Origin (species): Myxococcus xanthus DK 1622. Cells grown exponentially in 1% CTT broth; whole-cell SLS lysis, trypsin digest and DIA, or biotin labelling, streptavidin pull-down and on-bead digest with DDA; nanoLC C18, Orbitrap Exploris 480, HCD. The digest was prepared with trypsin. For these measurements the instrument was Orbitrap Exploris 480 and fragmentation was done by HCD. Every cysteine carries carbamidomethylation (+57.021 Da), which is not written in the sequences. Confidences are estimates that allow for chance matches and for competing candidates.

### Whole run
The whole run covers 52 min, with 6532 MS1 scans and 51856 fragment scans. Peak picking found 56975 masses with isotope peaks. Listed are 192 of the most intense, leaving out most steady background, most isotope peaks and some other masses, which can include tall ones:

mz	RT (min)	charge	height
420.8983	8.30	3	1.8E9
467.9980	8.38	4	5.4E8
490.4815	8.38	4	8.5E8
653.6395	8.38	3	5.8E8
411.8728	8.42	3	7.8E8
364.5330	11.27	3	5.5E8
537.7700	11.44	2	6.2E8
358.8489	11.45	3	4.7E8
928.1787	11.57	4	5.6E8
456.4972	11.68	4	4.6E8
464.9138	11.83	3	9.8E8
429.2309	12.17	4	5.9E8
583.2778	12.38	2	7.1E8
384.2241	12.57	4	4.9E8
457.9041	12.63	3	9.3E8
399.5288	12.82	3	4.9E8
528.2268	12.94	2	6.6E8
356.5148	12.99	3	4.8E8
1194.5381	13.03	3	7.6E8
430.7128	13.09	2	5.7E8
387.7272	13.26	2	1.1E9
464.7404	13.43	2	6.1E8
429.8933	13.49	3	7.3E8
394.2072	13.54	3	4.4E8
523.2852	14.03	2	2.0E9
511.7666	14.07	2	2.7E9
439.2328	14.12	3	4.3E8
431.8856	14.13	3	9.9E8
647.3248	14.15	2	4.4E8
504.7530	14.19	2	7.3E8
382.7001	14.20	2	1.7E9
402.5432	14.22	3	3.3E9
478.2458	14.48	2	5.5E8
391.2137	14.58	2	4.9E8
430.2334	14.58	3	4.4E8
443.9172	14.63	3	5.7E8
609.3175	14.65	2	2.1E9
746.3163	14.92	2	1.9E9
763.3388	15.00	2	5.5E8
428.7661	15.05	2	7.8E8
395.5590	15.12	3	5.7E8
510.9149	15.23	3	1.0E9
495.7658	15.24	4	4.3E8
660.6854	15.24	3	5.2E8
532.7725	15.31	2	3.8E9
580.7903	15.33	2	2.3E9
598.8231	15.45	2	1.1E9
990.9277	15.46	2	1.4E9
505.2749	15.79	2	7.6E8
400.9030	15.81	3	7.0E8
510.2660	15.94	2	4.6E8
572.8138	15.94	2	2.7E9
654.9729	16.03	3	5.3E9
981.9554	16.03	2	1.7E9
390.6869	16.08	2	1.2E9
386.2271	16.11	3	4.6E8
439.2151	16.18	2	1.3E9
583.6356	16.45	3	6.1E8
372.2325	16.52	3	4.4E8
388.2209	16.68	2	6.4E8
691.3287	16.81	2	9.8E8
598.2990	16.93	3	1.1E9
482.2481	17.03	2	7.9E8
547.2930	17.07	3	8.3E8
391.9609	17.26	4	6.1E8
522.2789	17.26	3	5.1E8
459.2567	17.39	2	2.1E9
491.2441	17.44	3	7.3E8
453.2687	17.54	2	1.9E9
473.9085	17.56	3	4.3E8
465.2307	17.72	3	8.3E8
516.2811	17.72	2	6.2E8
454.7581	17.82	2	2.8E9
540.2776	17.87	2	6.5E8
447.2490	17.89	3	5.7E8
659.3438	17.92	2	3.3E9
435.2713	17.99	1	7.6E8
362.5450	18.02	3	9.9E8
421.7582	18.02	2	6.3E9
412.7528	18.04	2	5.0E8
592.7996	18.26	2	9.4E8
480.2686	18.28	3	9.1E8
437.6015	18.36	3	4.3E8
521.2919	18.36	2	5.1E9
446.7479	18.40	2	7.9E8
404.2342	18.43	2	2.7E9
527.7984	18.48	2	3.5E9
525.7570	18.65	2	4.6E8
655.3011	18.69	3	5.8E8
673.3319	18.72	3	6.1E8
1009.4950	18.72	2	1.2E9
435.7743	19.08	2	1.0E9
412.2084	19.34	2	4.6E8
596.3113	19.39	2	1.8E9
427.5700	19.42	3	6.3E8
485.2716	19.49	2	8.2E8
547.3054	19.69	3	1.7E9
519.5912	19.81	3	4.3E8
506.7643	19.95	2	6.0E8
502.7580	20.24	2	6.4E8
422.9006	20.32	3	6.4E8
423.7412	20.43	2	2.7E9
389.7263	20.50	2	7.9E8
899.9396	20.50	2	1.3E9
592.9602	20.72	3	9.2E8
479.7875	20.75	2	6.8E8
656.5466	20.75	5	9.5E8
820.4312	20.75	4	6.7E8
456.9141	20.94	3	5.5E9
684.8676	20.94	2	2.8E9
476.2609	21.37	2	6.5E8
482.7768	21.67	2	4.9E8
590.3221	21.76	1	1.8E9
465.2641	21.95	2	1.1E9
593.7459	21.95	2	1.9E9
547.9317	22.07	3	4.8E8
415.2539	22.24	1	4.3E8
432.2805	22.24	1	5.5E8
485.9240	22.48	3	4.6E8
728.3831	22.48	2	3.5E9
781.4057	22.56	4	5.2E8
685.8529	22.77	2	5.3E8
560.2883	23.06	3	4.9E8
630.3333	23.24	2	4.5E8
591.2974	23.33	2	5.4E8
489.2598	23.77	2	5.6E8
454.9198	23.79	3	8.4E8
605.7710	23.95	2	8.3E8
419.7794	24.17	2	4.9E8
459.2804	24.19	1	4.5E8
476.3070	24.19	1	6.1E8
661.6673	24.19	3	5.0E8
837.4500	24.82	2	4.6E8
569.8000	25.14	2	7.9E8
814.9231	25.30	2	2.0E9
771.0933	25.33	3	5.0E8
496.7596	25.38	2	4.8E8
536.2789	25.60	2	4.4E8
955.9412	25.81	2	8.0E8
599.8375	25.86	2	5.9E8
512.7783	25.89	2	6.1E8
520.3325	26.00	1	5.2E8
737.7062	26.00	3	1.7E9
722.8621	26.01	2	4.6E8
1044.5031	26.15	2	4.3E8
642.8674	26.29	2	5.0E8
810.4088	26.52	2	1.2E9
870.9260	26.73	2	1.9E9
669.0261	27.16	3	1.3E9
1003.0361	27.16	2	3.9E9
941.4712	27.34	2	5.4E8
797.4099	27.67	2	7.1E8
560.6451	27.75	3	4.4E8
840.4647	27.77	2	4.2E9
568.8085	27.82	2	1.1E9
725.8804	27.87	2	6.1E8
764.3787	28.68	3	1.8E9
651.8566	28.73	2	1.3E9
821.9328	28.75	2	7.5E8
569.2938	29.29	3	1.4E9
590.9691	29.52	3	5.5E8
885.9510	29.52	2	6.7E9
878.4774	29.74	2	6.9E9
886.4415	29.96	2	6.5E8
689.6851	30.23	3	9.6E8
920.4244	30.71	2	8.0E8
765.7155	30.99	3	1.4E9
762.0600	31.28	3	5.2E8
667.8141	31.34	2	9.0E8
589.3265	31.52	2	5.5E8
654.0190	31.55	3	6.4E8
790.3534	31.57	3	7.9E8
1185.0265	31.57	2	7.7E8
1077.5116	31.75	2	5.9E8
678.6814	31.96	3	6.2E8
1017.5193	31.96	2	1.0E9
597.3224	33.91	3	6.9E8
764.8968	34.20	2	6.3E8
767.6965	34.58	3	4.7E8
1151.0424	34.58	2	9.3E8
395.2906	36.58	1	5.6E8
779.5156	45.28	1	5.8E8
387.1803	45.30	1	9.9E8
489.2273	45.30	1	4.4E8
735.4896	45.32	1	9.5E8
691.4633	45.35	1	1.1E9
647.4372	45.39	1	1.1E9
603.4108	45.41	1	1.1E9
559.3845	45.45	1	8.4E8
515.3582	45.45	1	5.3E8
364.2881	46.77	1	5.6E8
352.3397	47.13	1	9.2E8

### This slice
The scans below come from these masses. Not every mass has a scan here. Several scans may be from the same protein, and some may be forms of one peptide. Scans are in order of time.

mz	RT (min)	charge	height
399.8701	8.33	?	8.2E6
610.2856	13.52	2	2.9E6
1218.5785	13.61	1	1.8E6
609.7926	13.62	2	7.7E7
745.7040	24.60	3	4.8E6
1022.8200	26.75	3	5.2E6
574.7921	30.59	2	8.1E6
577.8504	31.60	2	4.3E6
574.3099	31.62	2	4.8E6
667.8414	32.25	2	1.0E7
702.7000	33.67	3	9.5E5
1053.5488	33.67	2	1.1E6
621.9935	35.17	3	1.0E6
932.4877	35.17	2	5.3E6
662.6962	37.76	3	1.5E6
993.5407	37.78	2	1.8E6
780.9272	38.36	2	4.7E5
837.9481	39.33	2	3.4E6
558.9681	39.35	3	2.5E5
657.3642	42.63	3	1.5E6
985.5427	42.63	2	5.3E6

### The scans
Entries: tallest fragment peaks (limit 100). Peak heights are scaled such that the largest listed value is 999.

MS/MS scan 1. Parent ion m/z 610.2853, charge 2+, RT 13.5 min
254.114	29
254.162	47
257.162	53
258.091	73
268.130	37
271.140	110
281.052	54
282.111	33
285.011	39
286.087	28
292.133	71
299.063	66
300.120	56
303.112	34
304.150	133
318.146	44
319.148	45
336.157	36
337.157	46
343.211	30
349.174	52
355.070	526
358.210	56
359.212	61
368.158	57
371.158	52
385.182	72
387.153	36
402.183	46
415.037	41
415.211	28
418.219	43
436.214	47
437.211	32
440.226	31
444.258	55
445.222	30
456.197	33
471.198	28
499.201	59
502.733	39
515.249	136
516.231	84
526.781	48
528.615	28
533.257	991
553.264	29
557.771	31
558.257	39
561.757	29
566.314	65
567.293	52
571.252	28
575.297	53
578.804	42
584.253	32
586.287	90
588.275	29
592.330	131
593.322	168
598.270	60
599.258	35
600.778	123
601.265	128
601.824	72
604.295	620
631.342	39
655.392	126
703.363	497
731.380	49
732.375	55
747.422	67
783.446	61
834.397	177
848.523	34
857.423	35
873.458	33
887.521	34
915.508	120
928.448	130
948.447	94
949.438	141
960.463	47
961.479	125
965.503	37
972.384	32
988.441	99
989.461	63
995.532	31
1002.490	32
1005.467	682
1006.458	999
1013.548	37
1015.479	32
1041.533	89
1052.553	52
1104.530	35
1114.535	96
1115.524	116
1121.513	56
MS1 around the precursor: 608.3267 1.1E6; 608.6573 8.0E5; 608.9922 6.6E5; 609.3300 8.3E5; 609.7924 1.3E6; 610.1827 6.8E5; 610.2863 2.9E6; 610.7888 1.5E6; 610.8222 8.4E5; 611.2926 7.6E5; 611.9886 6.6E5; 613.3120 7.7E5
Rank 1: NVGN(+0.98)MVAPSDSK (confidence 0.85) or N(+0.98)VGNMVAPSDSK (confidence 0.05) or NVGNMVAPSDSK via the M+1 peak (confidence 0.05)
Protein: carbonic anhydrase (cynT, Q1D328)
Matched peaks, assuming the first:
254.114 → b3-NH3
271.140 → b3
282.111 → int PSD-H2O
300.120 → int PSD
349.174 → y3
368.158 → b4-H2O
371.158 → int APSD
387.153 → int PSDS
499.201 → b5-H2O
515.249 → y5-H2O
516.231 → y5-NH3
533.257 → y5
553.264 → y11++
586.287 → y6-H2O
598.270 → b6-H2O
604.295 → y6
703.363 → y7
834.397 → y8
949.438 → y9
988.441 → y10-H2O
1006.458 → y10

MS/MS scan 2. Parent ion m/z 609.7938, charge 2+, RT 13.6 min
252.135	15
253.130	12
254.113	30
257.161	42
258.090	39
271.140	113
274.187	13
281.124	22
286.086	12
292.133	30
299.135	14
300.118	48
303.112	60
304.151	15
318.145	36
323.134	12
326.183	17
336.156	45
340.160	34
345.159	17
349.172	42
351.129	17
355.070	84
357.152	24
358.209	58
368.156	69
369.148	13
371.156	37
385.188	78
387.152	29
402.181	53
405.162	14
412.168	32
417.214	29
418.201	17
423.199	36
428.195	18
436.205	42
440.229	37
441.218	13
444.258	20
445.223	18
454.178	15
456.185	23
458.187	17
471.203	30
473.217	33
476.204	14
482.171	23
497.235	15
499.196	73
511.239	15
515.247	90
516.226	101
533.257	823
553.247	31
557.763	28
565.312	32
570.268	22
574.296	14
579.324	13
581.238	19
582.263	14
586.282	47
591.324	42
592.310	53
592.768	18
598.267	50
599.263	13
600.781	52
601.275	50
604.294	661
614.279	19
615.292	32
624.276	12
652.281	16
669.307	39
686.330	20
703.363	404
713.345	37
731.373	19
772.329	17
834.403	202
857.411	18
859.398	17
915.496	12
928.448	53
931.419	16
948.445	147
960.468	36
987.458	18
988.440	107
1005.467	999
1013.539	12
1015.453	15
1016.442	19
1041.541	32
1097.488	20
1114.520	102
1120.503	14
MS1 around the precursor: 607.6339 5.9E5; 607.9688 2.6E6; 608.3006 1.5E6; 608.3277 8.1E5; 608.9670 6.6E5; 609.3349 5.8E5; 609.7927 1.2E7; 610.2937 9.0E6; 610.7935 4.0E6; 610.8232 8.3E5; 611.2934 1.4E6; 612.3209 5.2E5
Against scan 1, the neutral mass is about 0.98 Da lighter. Recurring here: scan 1's b3, y3, y5, y6, y7 and y8. Moved by the same mass: scan 1's y9 to 948.445, y10 to 1005.467.
Rank 1: NVGNMVAPSDSK (confidence 0.99)
Protein: carbonic anhydrase (cynT, Q1D328)
Matched peaks:
253.130 → b3-H2O
254.113 → b3-NH3
271.140 → b3
300.118 → int PSD
303.112 → int GNM
345.159 → int NMV
349.172 → y3
368.156 → b4-NH3
371.156 → int APSD
387.152 → int PSDS
402.181 → int VGNM
436.205 → y4
499.196 → b5-NH3
515.247 → y5-H2O
516.226 → b5
533.257 → y5
586.282 → y6-H2O
598.267 → b6-NH3
601.275 → prec-NH3++
604.294 → y6
615.292 → b6
669.307 → b7-NH3
686.330 → b7
703.363 → y7
834.403 → y8
931.419 → y9-NH3
948.445 → y9
987.458 → y10-H2O
988.440 → y10-NH3
1005.467 → y10

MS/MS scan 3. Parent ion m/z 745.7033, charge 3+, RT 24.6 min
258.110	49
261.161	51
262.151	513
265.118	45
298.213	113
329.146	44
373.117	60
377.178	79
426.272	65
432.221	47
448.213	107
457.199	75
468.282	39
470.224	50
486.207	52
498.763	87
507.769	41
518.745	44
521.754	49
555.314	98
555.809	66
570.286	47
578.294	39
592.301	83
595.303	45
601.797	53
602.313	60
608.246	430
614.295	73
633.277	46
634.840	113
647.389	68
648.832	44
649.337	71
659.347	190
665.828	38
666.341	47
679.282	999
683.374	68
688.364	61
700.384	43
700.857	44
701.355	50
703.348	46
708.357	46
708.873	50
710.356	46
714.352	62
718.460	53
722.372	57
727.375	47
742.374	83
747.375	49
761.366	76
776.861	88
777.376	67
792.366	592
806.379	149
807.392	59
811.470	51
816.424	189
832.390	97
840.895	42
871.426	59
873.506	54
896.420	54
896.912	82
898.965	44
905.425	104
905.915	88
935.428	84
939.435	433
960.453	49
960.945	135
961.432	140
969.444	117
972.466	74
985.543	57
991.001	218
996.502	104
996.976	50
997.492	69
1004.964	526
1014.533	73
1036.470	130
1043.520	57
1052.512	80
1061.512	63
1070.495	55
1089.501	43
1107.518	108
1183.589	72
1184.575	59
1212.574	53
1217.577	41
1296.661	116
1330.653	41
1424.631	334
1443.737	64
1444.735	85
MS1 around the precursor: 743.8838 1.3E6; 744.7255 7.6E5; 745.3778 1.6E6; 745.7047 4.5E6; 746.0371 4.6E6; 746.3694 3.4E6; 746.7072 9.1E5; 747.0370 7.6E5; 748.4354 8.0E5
Rank 1: LLAQEQKPDCLFIACADSR (confidence 0.99)
Protein: carbonic anhydrase (cynT, Q1D328)
Matched peaks:
258.110 → int QE
261.161 → int LF
262.151 → y2
298.213 → b3
329.146 → int AQE
373.117 → int PDC
377.178 → y3
426.272 → b4
448.213 → y4
470.224 → y8++
555.314 → b5
592.301 → b10++
608.246 → y5
648.832 → b11++
666.341 → b6-NH3
679.282 → y6
683.374 → b6
722.372 → b12++
776.861 → y13++
792.366 → y7
811.470 → b7
832.390 → y14-NH3++
840.895 → y14++
896.420 → y15-H2O++
896.912 → y15-NH3++
905.425 → y15++
939.435 → y8
960.453 → y16-H2O++
960.945 → y16-NH3++
969.444 → y16++
1004.964 → y17++
1052.512 → y9
1061.512 → y18++
1183.589 → b10
1296.661 → b11
1424.631 → y12
1443.737 → b12
1444.735 → b12 isotope

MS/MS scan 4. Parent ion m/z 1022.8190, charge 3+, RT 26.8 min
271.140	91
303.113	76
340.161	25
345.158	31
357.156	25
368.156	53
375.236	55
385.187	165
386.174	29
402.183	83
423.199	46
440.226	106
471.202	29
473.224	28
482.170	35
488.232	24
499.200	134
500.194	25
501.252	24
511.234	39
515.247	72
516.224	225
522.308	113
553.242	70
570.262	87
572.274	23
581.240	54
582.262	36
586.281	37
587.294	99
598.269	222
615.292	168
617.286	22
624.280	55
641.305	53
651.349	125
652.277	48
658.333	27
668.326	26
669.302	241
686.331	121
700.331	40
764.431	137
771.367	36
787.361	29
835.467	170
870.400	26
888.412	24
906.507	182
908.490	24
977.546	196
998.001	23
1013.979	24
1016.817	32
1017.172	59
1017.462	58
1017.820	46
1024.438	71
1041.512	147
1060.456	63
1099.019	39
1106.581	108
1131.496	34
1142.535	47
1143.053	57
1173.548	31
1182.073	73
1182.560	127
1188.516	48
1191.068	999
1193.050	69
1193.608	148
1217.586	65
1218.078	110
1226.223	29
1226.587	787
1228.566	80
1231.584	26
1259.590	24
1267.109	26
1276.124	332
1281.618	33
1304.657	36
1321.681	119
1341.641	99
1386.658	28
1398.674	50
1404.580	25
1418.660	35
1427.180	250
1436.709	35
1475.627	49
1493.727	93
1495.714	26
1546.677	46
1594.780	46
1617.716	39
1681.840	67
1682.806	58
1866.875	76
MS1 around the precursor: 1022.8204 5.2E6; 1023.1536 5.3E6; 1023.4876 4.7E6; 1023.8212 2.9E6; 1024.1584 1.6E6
Relative to scan 2, the neutral mass is about 1847.86 Da heavier. Shared peaks include that scan's b3, b5, b6 and b7.
Rank 1: NVGNMVAPSDSKGQSTGDQSEAAALEFSLR (confidence 0.99)
Protein: carbonic anhydrase (cynT, Q1D328)
Matched peaks:
271.140 → b3
303.113 → int GNM
345.158 → int NMV
368.156 → b4-NH3
375.236 → y3
385.187 → b4
402.183 → int VGNM
488.232 → a5
499.200 → b5-NH3
515.247 → int PSDSK
516.224 → b5
522.308 → y4
598.269 → b6-NH3
615.292 → b6
651.349 → y5
658.333 → a7
668.326 → b7-H2O
669.302 → b7-NH3
686.331 → b7
764.431 → y6
787.361 → b16++
835.467 → y7
906.507 → y8
977.546 → y9
998.001 → y19++
1016.817 → prec-H2O+++
1041.512 → y20++
1099.019 → y21++
1106.581 → y10
1142.535 → y22++
1182.073 → y23-H2O++
1182.560 → b12-H2O
1191.068 → y23++
1193.608 → y11
1217.586 → y24-H2O++
1218.078 → y24-NH3++
1226.587 → y24++
1267.109 → y25-H2O++
1276.124 → y25++
1304.657 → y12-NH3
1321.681 → y12
1341.641 → y26++
1398.674 → y27++
1418.660 → y28-NH3++
1427.180 → y28++
1436.709 → y13
1493.727 → y14
1594.780 → y15
1866.875 → y18

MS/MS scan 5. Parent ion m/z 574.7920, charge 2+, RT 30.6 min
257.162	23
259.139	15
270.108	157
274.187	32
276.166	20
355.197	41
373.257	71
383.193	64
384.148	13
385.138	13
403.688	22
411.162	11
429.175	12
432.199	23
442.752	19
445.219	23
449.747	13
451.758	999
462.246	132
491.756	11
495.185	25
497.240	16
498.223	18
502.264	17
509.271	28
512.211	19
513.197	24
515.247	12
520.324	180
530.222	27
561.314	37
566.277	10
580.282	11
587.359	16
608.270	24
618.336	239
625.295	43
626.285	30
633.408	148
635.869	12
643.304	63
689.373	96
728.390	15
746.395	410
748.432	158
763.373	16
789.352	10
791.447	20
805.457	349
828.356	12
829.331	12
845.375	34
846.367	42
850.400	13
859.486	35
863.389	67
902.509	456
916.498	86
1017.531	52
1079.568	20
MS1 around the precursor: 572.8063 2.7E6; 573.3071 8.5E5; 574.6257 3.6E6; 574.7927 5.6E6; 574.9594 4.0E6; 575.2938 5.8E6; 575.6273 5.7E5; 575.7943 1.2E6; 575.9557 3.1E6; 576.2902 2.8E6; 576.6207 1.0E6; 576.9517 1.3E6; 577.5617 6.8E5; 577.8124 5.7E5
Rank 1: MDPGDLFVVR (confidence 0.99)
Protein: carbonic anhydrase (cynT, Q1D328)
Matched peaks:
257.162 → y2-NH3
270.108 → int DPG
274.187 → y2
373.257 → y3
383.193 → int PGDL
385.138 → int DPGD
442.752 → y8-H2O++
451.758 → y8++
509.271 → y9++
520.324 → y4
566.277 → prec-NH3++
633.408 → y5
748.432 → y6
805.457 → y7
902.509 → y8
1017.531 → y9

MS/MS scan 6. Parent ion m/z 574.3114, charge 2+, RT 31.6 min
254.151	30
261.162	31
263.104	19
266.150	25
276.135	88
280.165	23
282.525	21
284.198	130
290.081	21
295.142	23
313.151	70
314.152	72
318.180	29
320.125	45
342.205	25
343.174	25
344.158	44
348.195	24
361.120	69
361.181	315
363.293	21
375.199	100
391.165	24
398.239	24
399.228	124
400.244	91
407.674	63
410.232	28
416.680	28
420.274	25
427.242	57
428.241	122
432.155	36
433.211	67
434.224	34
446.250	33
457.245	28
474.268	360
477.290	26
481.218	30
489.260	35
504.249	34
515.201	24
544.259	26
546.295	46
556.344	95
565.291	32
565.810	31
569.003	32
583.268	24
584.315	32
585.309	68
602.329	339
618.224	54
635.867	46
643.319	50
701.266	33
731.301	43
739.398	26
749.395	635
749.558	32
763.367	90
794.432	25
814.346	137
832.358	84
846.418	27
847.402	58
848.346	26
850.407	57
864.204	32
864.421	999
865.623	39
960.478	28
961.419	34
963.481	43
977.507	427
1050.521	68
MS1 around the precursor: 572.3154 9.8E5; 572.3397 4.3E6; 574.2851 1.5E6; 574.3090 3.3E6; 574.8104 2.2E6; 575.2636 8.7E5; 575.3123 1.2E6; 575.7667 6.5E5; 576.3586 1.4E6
Rank 1: GLLDFQLN(+0.98)AR (confidence 0.80)
Protein: carbonic anhydrase (cynT, Q1D328), if the peptide is right
Matched peaks:
263.104 → int DF
276.135 → int FQ
284.198 → b3
342.205 → int LLD
343.174 → y3-H2O
344.158 → y3-NH3
361.181 → y3
375.199 → y6++
391.165 → int DFQ
399.228 → b4
457.245 → y4-NH3
474.268 → y4
489.260 → y8++
504.249 → int LDFQ
546.295 → b5
585.309 → y5-NH3
602.329 → y5
749.395 → y6
846.418 → y7-H2O
847.402 → y7-NH3
864.421 → y7
960.478 → y8-NH3
977.507 → y8

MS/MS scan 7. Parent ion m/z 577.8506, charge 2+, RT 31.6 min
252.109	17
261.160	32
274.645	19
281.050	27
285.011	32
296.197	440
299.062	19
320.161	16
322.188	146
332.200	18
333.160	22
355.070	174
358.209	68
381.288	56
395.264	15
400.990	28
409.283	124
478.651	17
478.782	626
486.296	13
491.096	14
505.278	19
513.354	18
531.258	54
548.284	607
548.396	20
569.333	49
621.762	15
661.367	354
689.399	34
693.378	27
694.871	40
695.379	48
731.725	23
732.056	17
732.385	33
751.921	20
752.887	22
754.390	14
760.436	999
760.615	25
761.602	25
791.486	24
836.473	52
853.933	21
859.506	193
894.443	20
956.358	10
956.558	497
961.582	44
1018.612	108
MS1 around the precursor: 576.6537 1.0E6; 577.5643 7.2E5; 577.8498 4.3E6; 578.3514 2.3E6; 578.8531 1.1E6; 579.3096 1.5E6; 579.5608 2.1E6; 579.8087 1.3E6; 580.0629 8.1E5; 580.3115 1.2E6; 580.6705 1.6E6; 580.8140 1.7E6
Rank 1: VVPVVIPEFR (confidence 0.99)
Protein: General secretory system II protein E, N-terminal domain protein (MXAN_4436, Q1D416)
Matched peaks:
296.197 → b3
322.188 → y2
395.264 → b4
409.283 → int PVVI
478.782 → y8++
531.258 → y4-NH3
548.284 → y4
569.333 → prec-NH3++
661.367 → y5
760.436 → y6
859.506 → y7
956.558 → y8

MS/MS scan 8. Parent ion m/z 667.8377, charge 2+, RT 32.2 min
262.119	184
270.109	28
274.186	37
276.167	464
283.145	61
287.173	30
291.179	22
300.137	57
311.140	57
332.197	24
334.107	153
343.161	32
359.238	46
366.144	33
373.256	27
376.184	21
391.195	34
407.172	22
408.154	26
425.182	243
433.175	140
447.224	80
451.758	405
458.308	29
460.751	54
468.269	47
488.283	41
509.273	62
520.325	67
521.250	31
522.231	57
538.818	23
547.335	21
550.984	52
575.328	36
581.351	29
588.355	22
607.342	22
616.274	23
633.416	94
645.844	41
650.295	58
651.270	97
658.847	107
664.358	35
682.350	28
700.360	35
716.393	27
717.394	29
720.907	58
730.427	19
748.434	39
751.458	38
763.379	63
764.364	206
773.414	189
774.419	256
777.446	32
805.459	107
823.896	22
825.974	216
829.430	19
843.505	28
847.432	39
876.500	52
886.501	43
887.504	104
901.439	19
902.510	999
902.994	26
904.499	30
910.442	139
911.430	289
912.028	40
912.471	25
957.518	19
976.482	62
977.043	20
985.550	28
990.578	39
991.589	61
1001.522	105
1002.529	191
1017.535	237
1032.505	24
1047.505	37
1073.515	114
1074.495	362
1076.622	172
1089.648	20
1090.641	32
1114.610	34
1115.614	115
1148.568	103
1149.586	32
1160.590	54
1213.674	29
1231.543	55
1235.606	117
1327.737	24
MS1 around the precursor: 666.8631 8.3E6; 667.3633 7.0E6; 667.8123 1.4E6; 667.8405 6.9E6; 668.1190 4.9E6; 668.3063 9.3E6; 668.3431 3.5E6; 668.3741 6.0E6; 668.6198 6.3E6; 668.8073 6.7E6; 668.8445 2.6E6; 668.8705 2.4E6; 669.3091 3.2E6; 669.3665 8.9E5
Compared with scan 5, this peptide measures about 186.09 Da heavier. The peaks in common include that scan's y3, y4, y6, y7, y8, y8++, y9 and y9++.
Rank 1: VSMDPGDLFVVR (confidence 0.90)
Protein: carbonic anhydrase (cynT, Q1D328)
Matched peaks:
270.109 → int DPG
274.186 → y2
300.137 → b3-H2O
334.107 → int SMD
373.256 → y3
376.184 → int DLF
433.175 → b4
451.758 → y8++
509.273 → y9++
520.325 → y4
730.427 → y6-H2O
748.434 → y6
805.459 → y7
902.510 → y8
1017.535 → y9
1148.568 → y10
1235.606 → y11

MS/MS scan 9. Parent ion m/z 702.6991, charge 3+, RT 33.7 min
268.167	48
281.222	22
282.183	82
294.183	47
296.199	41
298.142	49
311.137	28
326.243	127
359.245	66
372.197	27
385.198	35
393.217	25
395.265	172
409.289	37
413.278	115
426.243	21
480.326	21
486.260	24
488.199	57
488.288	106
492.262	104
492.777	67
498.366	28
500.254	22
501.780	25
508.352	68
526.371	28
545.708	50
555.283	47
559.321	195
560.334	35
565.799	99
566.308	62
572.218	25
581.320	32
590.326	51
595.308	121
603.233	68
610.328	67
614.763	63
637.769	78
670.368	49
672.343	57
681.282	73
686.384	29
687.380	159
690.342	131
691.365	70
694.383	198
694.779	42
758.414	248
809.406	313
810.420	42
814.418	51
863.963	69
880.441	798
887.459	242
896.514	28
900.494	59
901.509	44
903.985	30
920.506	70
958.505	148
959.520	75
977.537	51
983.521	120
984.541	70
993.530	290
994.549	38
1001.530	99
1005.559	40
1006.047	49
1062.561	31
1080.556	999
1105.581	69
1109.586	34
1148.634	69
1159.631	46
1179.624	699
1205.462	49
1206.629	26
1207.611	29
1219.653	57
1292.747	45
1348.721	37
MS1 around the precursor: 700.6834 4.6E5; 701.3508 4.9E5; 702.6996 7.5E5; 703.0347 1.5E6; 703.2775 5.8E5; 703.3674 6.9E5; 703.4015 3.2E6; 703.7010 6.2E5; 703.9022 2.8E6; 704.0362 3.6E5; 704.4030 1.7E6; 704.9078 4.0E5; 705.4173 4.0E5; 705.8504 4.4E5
Rank 1: APEPPPTPLTFAEAQAELAR (confidence 0.99)
Protein: General secretory system II protein E, N-terminal domain protein (MXAN_4436, Q1D416)
Matched peaks:
298.142 → b3
359.245 → y3
393.217 → int PPPT
488.288 → y4
559.321 → y5
595.308 → y11-NH3++
670.368 → y6-NH3
672.343 → b7-H2O
687.380 → y6
690.342 → b7
758.414 → y7
887.459 → y8
900.494 → b9
958.505 → y9
983.521 → b10-H2O
1001.530 → b10
1105.581 → y10
1206.629 → y11
1219.653 → b12
Further peaks fit a co-eluting peptide: LLVSIADVGEYVK [z=2] - b4 413.278, y6 694.383, y7 809.406, y9 993.530

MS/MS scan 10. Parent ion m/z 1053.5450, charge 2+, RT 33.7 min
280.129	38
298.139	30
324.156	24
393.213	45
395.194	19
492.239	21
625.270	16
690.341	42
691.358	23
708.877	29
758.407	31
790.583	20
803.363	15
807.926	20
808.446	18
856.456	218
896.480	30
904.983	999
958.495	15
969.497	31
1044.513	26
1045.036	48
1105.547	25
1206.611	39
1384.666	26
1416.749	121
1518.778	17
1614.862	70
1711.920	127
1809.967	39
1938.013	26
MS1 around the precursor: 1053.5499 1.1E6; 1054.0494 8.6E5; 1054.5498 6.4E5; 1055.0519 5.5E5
Same neutral mass as scan 9, at another charge and at about the same time. Shared peaks include that scan's b3, b7, y7, y9 and y11.
Rank 1: APEPPPTPLTFAEAQAELAR (confidence 0.90)
Protein: General secretory system II protein E, N-terminal domain protein (MXAN_4436, Q1D416)
Matched peaks:
280.129 → b3-H2O
298.139 → b3
324.156 → int PEP
393.213 → int PPPT
395.194 → b4
492.239 → b5
690.341 → b7
708.877 → y13++
758.407 → y7
807.926 → y15++
856.456 → y16++
896.480 → y17-NH3++
904.983 → y17++
958.495 → y9
969.497 → y18++
1045.036 → prec-NH3++
1105.547 → y10
1206.611 → y11
1416.749 → y13
1614.862 → y15
1711.920 → y16
1938.013 → y18

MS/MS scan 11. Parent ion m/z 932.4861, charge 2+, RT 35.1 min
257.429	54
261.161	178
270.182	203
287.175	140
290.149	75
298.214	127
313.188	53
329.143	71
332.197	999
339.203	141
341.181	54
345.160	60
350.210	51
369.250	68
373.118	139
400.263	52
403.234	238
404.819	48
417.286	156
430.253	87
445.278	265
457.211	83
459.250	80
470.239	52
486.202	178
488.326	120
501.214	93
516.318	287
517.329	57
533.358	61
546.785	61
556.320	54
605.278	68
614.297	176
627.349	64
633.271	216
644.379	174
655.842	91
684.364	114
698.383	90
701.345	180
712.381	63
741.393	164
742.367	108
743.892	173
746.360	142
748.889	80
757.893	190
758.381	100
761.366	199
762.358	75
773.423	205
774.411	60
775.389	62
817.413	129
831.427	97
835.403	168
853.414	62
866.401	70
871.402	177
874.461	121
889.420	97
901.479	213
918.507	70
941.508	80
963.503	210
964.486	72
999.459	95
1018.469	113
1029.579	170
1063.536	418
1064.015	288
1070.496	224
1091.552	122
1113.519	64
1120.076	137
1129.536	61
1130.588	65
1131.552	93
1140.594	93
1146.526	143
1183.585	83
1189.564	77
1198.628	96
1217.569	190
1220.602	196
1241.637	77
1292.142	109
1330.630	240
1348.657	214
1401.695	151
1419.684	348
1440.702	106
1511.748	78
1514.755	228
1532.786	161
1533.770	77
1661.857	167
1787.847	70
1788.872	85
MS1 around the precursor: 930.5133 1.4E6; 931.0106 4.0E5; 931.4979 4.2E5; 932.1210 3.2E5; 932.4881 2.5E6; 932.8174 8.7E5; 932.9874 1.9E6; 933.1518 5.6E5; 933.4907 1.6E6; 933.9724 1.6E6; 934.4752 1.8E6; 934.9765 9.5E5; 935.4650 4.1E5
Rank 1: FALLAQEQKPDCLFIA (confidence 0.99)
Protein: carbonic anhydrase (cynT, Q1D328)
Matched peaks:
298.214 → int ALL
313.188 → int LAQ
332.197 → b3
341.181 → int KPD
350.210 → y3
369.250 → int ALLA
373.118 → int PDC
417.286 → a4
445.278 → b4
486.202 → int PDCL
488.326 → a5
501.214 → int KPDC
516.318 → b5
627.349 → b6-NH3
633.271 → int PDCLF
644.379 → b6
701.345 → b12++
746.360 → int PDCLFI
748.889 → b13-H2O++
757.893 → b13++
758.381 → y13-NH3++
773.423 → b7
831.427 → b14++
835.403 → y7
901.479 → b8
963.503 → y8
1029.579 → b9
1091.552 → y9
1220.602 → y10
1241.637 → b11
1330.630 → y11-H2O
1348.657 → y11
1401.695 → b12
1419.684 → y12
1514.755 → b13
1532.786 → y13
1661.857 → b14

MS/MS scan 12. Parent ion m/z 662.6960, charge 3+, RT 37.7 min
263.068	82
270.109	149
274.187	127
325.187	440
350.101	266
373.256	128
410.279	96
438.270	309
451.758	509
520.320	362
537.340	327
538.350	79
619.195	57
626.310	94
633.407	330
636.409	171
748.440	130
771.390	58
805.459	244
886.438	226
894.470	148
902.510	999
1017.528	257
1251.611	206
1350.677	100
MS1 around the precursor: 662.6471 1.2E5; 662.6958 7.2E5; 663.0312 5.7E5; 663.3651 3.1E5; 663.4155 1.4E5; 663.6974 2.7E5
Compared with scan 8, this peptide measures about 651.41 Da heavier. Shared peaks include that scan's y2, y3, y4, y6, y7, y8, y8++ and y9.
Rank 1: VVPNLLVSM(+15.99)DPGDLFVVR (confidence 0.99)
Protein: carbonic anhydrase (cynT, Q1D328)
Matched peaks:
263.068 → int M(+15.99)D
270.109 → int DPG
274.187 → y2
325.187 → int PNL
350.101 → int SM(+15.99)D
373.256 → y3
438.270 → int PNLL
451.758 → y8++
520.320 → y4
537.340 → int PNLLV
626.310 → y11++
633.407 → y5
636.409 → b6
748.440 → y6
805.459 → y7
894.470 → y16++
902.510 → y8
1017.528 → y9
1251.611 → y11
1350.677 → y12

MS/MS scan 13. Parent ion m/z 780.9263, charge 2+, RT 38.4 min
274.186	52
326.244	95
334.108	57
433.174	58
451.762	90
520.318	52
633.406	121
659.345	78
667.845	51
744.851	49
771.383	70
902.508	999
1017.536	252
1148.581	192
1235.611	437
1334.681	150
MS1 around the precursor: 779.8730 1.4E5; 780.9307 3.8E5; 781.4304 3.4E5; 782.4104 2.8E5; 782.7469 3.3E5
Relative to scan 8, the neutral mass is about 226.18 Da heavier. The peaks in common include scan 8's y2, y4, y8, y8++, y9, y10 and y11. Moved by the same mass: that scan's b4 to 659.345 (b6 here).
Rank 1: LLVSMDPGDLFVVR (confidence 0.99)
Protein: carbonic anhydrase (cynT, Q1D328)
Matched peaks:
274.186 → y2
326.244 → b3
334.108 → int SMD
433.174 → int VSMD
451.762 → y8++
520.318 → y4
633.406 → y5
659.345 → b6
667.845 → y12++
902.508 → y8
1017.536 → y9
1148.581 → y10
1235.611 → y11
1334.681 → y12

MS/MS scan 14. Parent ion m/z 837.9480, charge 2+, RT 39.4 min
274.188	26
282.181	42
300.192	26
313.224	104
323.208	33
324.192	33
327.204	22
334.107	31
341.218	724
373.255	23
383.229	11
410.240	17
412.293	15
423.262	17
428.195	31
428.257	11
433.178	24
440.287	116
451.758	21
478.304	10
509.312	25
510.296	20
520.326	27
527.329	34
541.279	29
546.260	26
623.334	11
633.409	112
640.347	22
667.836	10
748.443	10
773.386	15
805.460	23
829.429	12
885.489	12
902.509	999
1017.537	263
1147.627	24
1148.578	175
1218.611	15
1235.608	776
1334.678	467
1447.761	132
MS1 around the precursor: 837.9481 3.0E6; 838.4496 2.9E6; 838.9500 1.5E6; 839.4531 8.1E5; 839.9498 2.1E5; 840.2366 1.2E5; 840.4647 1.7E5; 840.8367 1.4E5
Compared with scan 13, this peptide measures about 114.04 Da heavier. Recurring here: that scan's y5, y8, y8++, y9, y10, y11, y12 and y12++. Shifted by that mass: that scan's b3 to 440.287 (b4 here), b6 to 773.386 (b7 here).
Rank 1: NLLVSMDPGDLFVVR (confidence 0.99)
Protein: carbonic anhydrase (cynT, Q1D328)
Matched peaks:
274.188 → y2
282.181 → int LVS-H2O
300.192 → int LVS
313.224 → a3
323.208 → b3-H2O
324.192 → b3-NH3
334.107 → int SMD
341.218 → b3
373.255 → y3
412.293 → a4
423.262 → b4-NH3
433.178 → int VSMD
440.287 → b4
451.758 → y8++
509.312 → b5-H2O
510.296 → b5-NH3
520.326 → y4
633.409 → y5
640.347 → b6-H2O
667.836 → y12++
773.386 → b7
805.460 → y7
829.429 → prec-NH3++
885.489 → y8-NH3
902.509 → y8
1017.537 → y9
1148.578 → y10
1235.608 → y11
1334.678 → y12
1447.761 → y13

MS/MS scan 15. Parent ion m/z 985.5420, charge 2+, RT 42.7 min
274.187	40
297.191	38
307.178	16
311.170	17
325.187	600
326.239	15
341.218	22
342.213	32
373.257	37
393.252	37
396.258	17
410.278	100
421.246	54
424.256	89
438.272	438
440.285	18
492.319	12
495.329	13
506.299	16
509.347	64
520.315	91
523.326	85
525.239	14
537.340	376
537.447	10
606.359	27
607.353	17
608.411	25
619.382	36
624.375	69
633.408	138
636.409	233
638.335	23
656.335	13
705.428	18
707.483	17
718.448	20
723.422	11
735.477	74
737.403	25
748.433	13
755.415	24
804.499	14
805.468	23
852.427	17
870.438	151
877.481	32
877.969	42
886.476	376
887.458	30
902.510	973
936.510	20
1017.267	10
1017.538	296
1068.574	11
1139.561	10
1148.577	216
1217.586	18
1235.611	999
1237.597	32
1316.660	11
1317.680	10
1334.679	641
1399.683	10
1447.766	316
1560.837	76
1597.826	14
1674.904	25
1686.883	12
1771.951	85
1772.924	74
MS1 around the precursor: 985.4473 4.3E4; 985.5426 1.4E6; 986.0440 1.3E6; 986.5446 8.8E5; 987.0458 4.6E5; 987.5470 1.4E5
Relative to scan 12, the neutral mass is about 16.00 Da lighter. Recurring here: that scan's b6, y2, y3, y5, y6, y7, y8 and y9. Shifted by that mass, divided by the ion's charge: scan 12's y11 to 1235.611, y12 to 1334.679, y16++ to 886.476.
Rank 1: VVPNLLVSMDPGDLFVVR (confidence 0.99)
Protein: carbonic anhydrase (cynT, Q1D328)
Matched peaks:
274.187 → y2
311.170 → int VPN
325.187 → int PNL
341.218 → int NLL
373.257 → y3
424.256 → int VPNL
438.272 → int PNLL
440.285 → int NLLV
495.329 → a5
506.299 → b5-NH3
523.326 → b5
537.340 → int PNLLV
608.411 → a6
619.382 → b6-NH3
624.375 → int PNLLVS
633.408 → y5
636.409 → b6
707.483 → a7
718.448 → b7-NH3
735.477 → b7
748.433 → y6
804.499 → b8-H2O
805.468 → y7
877.481 → y16-H2O++
877.969 → y16-NH3++
886.476 → y16++
902.510 → y8
1017.538 → y9
1068.574 → b10
1148.577 → y10
1217.586 → y11-H2O
1235.611 → y11
1316.660 → y12-H2O
1334.679 → y12
1447.766 → y13
1560.837 → y14
1597.826 → b15
1674.904 → y15
1771.951 → y16

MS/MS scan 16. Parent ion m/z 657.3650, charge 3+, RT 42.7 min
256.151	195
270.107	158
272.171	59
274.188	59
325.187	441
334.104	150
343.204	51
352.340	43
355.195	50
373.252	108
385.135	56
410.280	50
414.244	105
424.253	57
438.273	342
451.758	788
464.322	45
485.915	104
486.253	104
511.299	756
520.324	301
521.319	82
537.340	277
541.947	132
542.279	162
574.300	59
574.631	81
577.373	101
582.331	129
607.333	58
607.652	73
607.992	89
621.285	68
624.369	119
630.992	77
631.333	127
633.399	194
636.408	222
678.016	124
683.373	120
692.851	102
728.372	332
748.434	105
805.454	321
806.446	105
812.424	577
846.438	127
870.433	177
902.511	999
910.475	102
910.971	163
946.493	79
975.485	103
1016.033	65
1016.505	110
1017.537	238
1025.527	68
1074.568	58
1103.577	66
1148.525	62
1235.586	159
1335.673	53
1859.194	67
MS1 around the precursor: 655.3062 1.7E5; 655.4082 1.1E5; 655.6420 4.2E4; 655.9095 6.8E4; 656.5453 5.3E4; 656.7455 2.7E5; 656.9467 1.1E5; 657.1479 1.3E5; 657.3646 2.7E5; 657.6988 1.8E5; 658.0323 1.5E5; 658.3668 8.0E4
Same neutral mass as scan 15, in a different charge state and at about the same time. Shared peaks include that scan's b6, y2, y3, y6, y7, y8 and y9.
Rank 1: VVPNLLVSMDPGDLFVVR (confidence 0.99)
Protein: carbonic anhydrase (cynT, Q1D328)
Matched peaks:
270.107 → int DPG
274.188 → y2
325.187 → int PNL
334.104 → int SMD
373.252 → y3
385.135 → int DPGD
424.253 → int VPNL
438.273 → int PNLL
451.758 → y8++
520.324 → y4
537.340 → int PNLLV
624.369 → int PNLLVS
636.408 → b6
748.434 → y6
805.454 → y7
902.511 → y8
1017.537 → y9
Further peaks fit a co-eluting peptide: RGQGPETTIVHHAAPAPVAASVGVEYTAPAAPR [z=5] - y2 272.171, y4 414.244, y5 511.299, y6 582.331, y9 975.485

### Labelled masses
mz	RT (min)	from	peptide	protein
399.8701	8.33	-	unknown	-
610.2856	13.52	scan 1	NVGN(+0.98)MVAPSDSK (modification uncertain)	cynT
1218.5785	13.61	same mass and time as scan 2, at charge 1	NVGNMVAPSDSK	cynT
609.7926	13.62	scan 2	NVGNMVAPSDSK	cynT
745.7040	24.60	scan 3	LLAQEQKPDCLFIACADSR	cynT
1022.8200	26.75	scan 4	NVGNMVAPSDSKGQSTGDQSEAAALEFSLR	cynT
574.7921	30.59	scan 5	MDPGDLFVVR	cynT
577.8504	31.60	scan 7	VVPVVIPEFR	General secretory system II protein E, N-terminal domain protein (Q1D416)
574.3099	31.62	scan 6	GLLDFQLN(+0.98)AR (uncertain)	cynT, if the peptide is right
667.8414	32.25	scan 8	VSMDPGDLFVVR	cynT
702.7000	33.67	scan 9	APEPPPTPLTFAEAQAELAR	General secretory system II protein E, N-terminal domain protein (Q1D416)
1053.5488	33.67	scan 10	APEPPPTPLTFAEAQAELAR	General secretory system II protein E, N-terminal domain protein (Q1D416)
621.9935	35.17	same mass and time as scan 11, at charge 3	FALLAQEQKPDCLFIA	cynT
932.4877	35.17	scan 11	FALLAQEQKPDCLFIA	cynT
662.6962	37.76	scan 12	VVPNLLVSM(+15.99)DPGDLFVVR	cynT
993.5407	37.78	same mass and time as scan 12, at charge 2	VVPNLLVSM(+15.99)DPGDLFVVR	cynT
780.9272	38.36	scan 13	LLVSMDPGDLFVVR	cynT
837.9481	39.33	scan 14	NLLVSMDPGDLFVVR	cynT
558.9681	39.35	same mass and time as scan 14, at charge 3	NLLVSMDPGDLFVVR	cynT
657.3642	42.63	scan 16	VVPNLLVSMDPGDLFVVR	cynT
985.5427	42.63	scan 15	VVPNLLVSMDPGDLFVVR	cynT

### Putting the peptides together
- Scans 1, 2, 3, 4, 5, 8, 11, 12, 13, 14, 15 and 16: 9 peptides of carbonic anhydrase (cynT, Q1D328). These scans cover residues 23-91 of its 246 residues. Scan 6 may belong here too.
- Scans 7, 9 and 10: 2 peptides of General secretory system II protein E, N-terminal domain protein (MXAN_4436, Q1D416). These scans cover residues 118-127 and 264-283 of its 431 residues.